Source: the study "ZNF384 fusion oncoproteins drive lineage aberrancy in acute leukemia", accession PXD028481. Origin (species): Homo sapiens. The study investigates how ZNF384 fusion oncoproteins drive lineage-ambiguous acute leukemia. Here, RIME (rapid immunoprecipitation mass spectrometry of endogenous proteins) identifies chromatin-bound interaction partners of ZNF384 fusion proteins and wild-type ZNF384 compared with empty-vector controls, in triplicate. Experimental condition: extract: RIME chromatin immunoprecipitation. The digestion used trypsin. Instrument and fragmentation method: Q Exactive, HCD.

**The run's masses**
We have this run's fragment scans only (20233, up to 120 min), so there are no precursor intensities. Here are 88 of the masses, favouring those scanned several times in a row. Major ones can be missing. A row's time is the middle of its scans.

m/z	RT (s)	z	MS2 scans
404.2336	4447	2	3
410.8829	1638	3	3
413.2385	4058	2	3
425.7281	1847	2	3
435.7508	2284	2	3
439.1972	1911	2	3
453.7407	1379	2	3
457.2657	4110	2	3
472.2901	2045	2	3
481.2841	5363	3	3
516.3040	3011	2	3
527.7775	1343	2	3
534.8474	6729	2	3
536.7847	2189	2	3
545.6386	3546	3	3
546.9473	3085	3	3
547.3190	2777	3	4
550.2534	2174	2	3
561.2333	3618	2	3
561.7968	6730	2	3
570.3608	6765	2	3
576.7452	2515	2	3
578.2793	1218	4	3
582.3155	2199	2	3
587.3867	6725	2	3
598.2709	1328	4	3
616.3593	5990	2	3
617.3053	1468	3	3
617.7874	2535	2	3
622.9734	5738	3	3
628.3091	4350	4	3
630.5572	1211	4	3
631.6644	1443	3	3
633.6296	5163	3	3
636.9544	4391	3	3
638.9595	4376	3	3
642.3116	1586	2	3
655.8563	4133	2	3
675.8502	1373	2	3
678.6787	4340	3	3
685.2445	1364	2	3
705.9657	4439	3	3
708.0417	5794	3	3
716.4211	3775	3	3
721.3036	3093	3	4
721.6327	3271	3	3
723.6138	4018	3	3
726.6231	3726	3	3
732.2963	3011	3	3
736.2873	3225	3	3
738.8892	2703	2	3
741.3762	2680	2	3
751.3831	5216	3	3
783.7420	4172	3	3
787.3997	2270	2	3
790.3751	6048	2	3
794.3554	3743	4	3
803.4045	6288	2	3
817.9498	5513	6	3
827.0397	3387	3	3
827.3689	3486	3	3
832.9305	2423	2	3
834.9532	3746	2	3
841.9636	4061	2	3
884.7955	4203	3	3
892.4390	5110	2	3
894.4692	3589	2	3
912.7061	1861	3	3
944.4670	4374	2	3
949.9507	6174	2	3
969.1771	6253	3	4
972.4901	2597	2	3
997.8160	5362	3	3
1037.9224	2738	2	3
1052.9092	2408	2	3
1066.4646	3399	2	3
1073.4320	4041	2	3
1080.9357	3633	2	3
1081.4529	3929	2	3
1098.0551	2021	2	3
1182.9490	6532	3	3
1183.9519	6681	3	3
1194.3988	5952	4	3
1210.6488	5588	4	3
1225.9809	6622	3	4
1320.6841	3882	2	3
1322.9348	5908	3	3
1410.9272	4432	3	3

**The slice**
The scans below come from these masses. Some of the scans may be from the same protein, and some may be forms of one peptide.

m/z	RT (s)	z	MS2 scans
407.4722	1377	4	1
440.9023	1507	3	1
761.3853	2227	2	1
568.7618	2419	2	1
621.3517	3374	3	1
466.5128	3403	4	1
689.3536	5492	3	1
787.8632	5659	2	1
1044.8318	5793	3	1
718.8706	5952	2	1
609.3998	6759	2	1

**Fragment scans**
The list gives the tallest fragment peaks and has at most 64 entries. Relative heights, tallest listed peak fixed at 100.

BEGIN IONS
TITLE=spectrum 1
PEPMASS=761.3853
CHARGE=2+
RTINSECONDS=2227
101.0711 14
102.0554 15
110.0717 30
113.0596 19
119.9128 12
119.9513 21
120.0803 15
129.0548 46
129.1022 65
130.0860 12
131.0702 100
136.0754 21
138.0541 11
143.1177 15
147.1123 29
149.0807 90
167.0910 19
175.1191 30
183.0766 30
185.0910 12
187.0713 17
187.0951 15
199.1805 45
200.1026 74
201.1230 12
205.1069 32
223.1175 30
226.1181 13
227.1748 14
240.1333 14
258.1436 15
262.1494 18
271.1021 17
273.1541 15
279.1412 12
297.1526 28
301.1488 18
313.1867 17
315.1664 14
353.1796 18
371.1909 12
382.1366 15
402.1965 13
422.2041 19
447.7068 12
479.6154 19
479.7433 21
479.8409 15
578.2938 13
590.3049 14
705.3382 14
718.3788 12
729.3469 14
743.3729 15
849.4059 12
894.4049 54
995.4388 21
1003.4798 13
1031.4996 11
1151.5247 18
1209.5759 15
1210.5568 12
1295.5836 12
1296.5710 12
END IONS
Hits:
  AQLSSSLQEGVM(ox)QK: 90%
From: Histone-lysine N-methyltransferase NSD2 (NSD2, O96028)
Peak annotations: immonium Q (101.0711), immonium E (102.0554), y1-H2O (129.1022), y1-NH3 (130.0860), y1 (147.1123), b2-NH3 (183.0766), b2 (200.1026), y2-NH3 (258.1436), b3 (313.1867), y3 (422.2041), y5 (578.2938), y11 (1209.5759)

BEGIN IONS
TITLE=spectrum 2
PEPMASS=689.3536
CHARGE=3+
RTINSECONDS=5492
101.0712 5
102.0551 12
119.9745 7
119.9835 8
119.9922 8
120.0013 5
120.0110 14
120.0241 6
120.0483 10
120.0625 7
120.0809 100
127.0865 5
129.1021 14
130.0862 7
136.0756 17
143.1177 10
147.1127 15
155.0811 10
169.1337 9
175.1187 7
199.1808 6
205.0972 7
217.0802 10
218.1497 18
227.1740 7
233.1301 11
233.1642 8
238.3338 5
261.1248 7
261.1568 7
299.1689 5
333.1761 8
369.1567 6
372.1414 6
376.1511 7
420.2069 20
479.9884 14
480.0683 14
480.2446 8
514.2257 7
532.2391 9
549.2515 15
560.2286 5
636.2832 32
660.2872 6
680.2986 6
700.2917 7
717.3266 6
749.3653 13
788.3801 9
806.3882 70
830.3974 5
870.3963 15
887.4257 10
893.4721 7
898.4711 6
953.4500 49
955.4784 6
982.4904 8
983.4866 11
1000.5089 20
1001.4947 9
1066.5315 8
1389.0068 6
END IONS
Hits:
  GPYDVANLGLLFGLSESDAK: 99%
From: Ribonuclease P protein subunit p30 (RPP30, P78346)
Peak annotations: immonium E (102.0551), immonium F (120.0809), a2 (127.0865), y1-H2O (129.1021), y1-NH3 (130.0862), immonium Y (136.0756), y1 (147.1127), b2 (155.0811), internal LL-CO (199.1808), internal FG (205.0972), internal SE (217.0802), y2 (218.1497), internal LL (227.1740), internal PY-CO (233.1301), internal LF-CO (233.1642), internal PY (261.1248), internal LF (261.1568), internal ANL (299.1689), y3 (333.1761), internal PYD (376.1511), y4 (420.2069), b5-H2O (514.2257), b5 (532.2391), y5 (549.2515), y6 (636.2832), b7-NH3 (700.2917), y7 (749.3653), y8-H2O (788.3801), y8 (806.3882), b8 (830.3974), b9-NH3 (870.3963), b9 (887.4257), y9 (953.4500), b10-H2O (982.4904), b10-NH3 (983.4866), b10 (1000.5089), y10 (1066.5315)

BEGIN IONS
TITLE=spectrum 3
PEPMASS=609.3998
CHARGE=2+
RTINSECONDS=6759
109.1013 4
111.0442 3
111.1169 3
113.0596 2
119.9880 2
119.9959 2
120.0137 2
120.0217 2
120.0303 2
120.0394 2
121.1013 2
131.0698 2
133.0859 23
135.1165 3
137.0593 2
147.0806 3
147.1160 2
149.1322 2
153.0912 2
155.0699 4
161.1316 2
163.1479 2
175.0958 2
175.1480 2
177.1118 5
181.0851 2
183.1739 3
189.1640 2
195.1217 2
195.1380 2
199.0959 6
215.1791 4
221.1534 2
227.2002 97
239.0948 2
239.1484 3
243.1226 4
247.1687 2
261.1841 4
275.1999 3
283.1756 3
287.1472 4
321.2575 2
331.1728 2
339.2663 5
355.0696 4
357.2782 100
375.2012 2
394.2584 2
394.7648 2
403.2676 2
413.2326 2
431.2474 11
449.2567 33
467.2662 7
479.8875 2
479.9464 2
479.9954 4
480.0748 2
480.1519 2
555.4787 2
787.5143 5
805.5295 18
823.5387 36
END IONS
Hits: no peptide assigned

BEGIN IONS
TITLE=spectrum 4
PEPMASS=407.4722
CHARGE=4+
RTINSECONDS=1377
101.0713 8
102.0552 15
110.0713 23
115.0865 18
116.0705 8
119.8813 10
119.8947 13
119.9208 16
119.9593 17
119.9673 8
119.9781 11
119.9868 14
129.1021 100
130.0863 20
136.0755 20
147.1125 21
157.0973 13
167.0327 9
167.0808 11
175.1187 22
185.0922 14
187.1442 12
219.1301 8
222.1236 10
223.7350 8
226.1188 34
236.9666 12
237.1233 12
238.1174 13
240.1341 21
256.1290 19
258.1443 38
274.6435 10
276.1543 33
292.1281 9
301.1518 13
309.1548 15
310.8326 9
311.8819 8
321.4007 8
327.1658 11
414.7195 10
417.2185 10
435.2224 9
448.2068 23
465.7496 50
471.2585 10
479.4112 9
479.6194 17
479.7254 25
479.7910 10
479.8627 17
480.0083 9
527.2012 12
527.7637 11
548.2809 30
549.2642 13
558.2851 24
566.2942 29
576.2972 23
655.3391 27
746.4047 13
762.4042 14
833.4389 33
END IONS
Hits:
  EKPQTLPSAVKGDEK: 99%
From: Nuclear inhibitor of protein phosphatase 1 (PPP1R8, Q12972)
Peak annotations: immonium Q (101.0713), a1 (102.0552), y1-H2O (129.1021), y1-NH3 (130.0863), y1 (147.1125), internal PSA-H2O (238.1174), b2-H2O (240.1341), internal PSA (256.1290), b2 (258.1443), y2 (276.1543), internal KGD (301.1518), internal PQT-H2O (309.1548), y9³⁺ (310.8326), internal PQT (327.1658), y8²⁺ (417.2185), y4 (448.2068), y9²⁺ (465.7496), y5-H2O (558.2851), b5-H2O (566.2942), y5 (576.2972), y7 (746.4047), y8 (833.4389)

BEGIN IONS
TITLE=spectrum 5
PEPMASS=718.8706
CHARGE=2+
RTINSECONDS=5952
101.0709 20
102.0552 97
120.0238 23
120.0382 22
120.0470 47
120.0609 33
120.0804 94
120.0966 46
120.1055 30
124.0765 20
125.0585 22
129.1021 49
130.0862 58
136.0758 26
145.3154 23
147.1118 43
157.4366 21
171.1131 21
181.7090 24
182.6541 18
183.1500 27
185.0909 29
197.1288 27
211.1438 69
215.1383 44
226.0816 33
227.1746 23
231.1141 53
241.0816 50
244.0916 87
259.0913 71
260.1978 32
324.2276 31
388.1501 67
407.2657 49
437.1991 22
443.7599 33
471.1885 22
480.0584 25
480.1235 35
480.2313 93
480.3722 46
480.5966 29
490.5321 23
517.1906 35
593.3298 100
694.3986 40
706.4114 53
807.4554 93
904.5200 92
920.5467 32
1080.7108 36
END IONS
Hits:
  (pyro)-QFEELTLGEFLK: 98%
From: Baculoviral IAP repeat-containing protein 5 (BIRC5, O15392)
Peak annotations: immonium Q (101.0709), immonium E (102.0552), immonium F (120.0804), y1-H2O (129.1021), y1-NH3 (130.0862), y1 (147.1118), a2 (231.1141), y2 (260.1978), b3 (388.1501), y3 (407.2657), b4 (517.1906), y5 (593.3298), y6 (706.4114), y7 (807.4554), y8 (920.5467)

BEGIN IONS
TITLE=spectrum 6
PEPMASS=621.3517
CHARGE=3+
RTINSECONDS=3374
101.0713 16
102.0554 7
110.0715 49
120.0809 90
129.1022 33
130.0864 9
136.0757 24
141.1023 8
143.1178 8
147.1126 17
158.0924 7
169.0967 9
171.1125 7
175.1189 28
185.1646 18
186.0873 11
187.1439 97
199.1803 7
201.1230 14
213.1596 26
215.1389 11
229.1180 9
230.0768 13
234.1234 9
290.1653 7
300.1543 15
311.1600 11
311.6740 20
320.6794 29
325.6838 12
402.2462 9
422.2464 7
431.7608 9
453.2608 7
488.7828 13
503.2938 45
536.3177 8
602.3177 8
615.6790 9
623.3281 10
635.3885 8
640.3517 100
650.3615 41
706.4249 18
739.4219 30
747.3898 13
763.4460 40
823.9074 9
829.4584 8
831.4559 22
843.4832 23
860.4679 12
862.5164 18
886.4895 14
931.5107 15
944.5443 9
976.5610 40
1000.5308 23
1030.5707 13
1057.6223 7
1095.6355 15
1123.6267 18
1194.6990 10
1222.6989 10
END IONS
Hits:
  APIRPDIVNFVHTNLR: 99%
From: Large ribosomal subunit protein uL4 (RPL4, P36578)
Peak annotations: immonium H (110.0715), immonium F (120.0809), a2 (141.1023), y1-NH3 (158.0924), b2 (169.0967), y1 (175.1189), internal IV-CO (185.1646), internal DI-CO (201.1230), internal IV (213.1596), internal DI (229.1180), y5-H2O²⁺ (311.6740), y5²⁺ (320.6794), b6²⁺ (325.6838), y3 (402.2462), b8²⁺ (431.7608), b9²⁺ (488.7828), y4 (503.2938), p-NH3³⁺ (615.6790), y5-NH3 (623.3281), y5 (640.3517), b6 (650.3615), y6 (739.4219), b7 (763.4460), b8 (862.5164), y7 (886.4895), b9 (976.5610), y8 (1000.5308), a10 (1095.6355), b10 (1123.6267), a11 (1194.6990), b11 (1222.6989)

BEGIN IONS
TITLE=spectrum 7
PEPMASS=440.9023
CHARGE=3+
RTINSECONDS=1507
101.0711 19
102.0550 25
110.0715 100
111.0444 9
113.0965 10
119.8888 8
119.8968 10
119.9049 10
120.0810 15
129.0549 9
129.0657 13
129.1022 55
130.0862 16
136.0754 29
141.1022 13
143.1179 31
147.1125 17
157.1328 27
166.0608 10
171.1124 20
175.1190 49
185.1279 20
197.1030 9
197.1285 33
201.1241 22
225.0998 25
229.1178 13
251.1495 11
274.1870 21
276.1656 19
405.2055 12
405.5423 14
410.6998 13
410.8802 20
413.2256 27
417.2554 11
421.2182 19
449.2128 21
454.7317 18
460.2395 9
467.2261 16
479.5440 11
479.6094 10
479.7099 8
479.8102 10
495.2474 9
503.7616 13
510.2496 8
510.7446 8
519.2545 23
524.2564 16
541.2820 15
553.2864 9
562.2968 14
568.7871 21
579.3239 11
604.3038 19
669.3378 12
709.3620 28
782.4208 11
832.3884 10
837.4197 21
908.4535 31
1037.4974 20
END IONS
Hits:
  IAVEAQNKYER: 99%
From: Nucleoprotein TPR (TPR, P12270)
Peak annotations: immonium Q (101.0711), immonium E (102.0550), immonium Y (136.0754), a2 (157.1328), y1 (175.1190), b2 (185.1279), y6-NH3²⁺ (410.6998), y3-H2O (449.2128), y7²⁺ (454.7317), y3 (467.2261), y8-H2O²⁺ (510.2496), y8-NH3²⁺ (510.7446), y8²⁺ (519.2545), y9²⁺ (568.7871), y10²⁺ (604.3038), y5 (709.3620), y6 (837.4197), y7 (908.4535), y8 (1037.4974)

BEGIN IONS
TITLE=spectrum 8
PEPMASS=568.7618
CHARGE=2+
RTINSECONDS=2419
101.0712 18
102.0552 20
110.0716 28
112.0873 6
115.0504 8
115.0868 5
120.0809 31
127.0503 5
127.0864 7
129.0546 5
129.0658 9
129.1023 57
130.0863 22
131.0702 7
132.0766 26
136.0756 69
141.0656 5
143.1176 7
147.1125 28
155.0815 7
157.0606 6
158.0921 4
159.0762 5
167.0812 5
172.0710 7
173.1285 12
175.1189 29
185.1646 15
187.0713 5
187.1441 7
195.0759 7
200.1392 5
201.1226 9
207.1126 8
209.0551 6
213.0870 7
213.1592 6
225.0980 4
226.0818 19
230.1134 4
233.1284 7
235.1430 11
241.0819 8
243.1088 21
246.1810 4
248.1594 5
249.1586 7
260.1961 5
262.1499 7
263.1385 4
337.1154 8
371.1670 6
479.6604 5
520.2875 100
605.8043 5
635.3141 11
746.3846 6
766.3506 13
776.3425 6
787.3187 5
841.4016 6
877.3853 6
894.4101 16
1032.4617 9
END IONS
Hits:
  NQQMDPFTR: 99%
From: RNA polymerase-associated protein RTF1 homolog (RTF1, Q92541)
Peak annotations: immonium Q (101.0712), immonium R-NH3 (112.0873), immonium F (120.0809), y1-NH3 (158.0921), y1 (175.1189), b2-H2O (225.0980), b2-NH3 (226.0818), b2 (243.1088), b3 (371.1670), y4 (520.2875), y5 (635.3141), y6 (766.3506), y7-NH3 (877.3853), y7 (894.4101)

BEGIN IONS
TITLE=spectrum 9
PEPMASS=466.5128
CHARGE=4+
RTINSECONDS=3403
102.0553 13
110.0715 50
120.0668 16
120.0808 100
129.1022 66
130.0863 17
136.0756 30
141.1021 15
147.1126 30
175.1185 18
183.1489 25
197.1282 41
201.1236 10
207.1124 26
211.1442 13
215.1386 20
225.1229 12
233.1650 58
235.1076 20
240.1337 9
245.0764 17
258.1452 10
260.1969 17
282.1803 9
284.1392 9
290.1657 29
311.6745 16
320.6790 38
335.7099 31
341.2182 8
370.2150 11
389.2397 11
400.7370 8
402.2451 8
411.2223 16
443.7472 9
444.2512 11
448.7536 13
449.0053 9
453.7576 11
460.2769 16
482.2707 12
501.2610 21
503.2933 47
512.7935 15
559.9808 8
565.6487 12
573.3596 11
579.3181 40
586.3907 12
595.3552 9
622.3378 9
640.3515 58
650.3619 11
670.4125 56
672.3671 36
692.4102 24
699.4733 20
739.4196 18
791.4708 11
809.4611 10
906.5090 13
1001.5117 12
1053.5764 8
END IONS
Compared with scan 6, the neutral mass is about 0.99 Da heavier. The peaks in common include scan 6's b6, y1, y3, y4, y5, y5²⁺ and y6. Shifted by that mass: scan 6's y8 to 1001.5117.
Hits:
  APIRPDIVN(deam)FVHTNLR: 99%
From: Large ribosomal subunit protein uL4 (RPL4, P36578)
Peak annotations: immonium H (110.0715), immonium F (120.0808), a2 (141.1021), y1 (175.1185), b3 (282.1803), y5-H2O²⁺ (311.6745), y5²⁺ (320.6790), y6²⁺ (370.2150), y3 (402.2451), y7²⁺ (443.7472), y15⁴⁺ (448.7536), y15⁴⁺ M+1 (449.0053), internal IRPD (482.2707), y8²⁺ (501.2610), y4 (503.2933), y14³⁺ (565.6487), y5-H2O (622.3378), y5 (640.3515), b6 (650.3619), internal PIRPDI (692.4102), y6 (739.4196), y8 (1001.5117)

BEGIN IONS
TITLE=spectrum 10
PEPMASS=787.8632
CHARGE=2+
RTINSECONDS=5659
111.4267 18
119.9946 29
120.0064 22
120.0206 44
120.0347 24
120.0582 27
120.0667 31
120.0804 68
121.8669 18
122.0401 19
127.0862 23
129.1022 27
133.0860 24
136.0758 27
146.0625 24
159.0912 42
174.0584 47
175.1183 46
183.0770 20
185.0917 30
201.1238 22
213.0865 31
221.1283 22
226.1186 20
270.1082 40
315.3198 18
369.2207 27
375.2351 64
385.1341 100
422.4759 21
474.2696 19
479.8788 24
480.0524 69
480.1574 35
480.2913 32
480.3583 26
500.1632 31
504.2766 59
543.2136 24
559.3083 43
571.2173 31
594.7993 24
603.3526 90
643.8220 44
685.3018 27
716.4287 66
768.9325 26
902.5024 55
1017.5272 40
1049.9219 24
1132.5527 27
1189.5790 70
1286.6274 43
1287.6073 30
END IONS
Hits:
  (ac)-MDPGDDWLVESLR: 99%
From: Integrator complex assembly factor WDR73 (WDR73, Q6P4I2)
Peak annotations: a1 (146.0625), immonium W (159.0912), b1 (174.0584), y1 (175.1183), internal DPG (270.1082), y3 (375.2351), internal DPGD (385.1341), y4 (504.2766), internal PGDDW (571.2173), y5 (603.3526), y11²⁺ (643.8220), y6 (716.4287), y7 (902.5024), y8 (1017.5272), y9 (1132.5527), y10 (1189.5790), y11 (1286.6274)

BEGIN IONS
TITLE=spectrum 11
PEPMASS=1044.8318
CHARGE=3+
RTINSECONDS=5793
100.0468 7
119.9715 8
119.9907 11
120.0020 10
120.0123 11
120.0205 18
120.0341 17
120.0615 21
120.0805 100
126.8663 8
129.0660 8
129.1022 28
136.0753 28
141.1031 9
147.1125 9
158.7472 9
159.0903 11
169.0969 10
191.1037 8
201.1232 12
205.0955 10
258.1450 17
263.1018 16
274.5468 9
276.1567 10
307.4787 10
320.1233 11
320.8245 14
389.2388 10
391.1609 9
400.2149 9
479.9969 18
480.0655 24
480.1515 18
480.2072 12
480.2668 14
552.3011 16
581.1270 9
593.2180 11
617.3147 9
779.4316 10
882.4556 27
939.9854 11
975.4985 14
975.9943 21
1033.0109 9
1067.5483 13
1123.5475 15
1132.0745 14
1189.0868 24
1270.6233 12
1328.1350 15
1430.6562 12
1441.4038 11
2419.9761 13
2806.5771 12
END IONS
Hits:
  AGFDSDYDQALADIRENEQSLLEYLEK: 99%
From: DNA mismatch repair protein Msh6 (MSH6, P52701)
Peak annotations: immonium F (120.0805), b2 (129.0660), y1-H2O (129.1022), immonium Y (136.0753), y1 (147.1125), internal SL (201.1232), internal GF (205.0955), y2-H2O (258.1450), internal FD (263.1018), y2 (276.1567), internal GFD (320.1233), y3 (389.2388), b4 (391.1609), y4 (552.3011), b6 (593.2180), y10-H2O²⁺ (617.3147), y14²⁺ (882.4556), y15²⁺ (939.9854), y16²⁺ (975.4985), y16²⁺ M+1 (975.9943), y18²⁺ (1067.5483), y20²⁺ (1189.0868), y21²⁺ (1270.6233), y22²⁺ (1328.1350)

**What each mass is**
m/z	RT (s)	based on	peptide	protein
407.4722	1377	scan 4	EKPQTLPSAVKGDEK	PPP1R8
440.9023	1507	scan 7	IAVEAQNKYER	TPR
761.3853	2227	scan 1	AQLSSSLQEGVM(ox)QK	NSD2
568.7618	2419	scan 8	NQQMDPFTR	RTF1
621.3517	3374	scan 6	APIRPDIVNFVHTNLR	RPL4
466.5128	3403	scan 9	APIRPDIVN(deam)FVHTNLR	RPL4
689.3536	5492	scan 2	GPYDVANLGLLFGLSESDAK	RPP30
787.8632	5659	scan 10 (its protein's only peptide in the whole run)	(ac)-MDPGDDWLVESLR	WDR73 (rests on one peptide)
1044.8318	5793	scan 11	AGFDSDYDQALADIRENEQSLLEYLEK	MSH6
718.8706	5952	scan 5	(pyro)-QFEELTLGEFLK	BIRC5
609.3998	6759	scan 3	unknown	-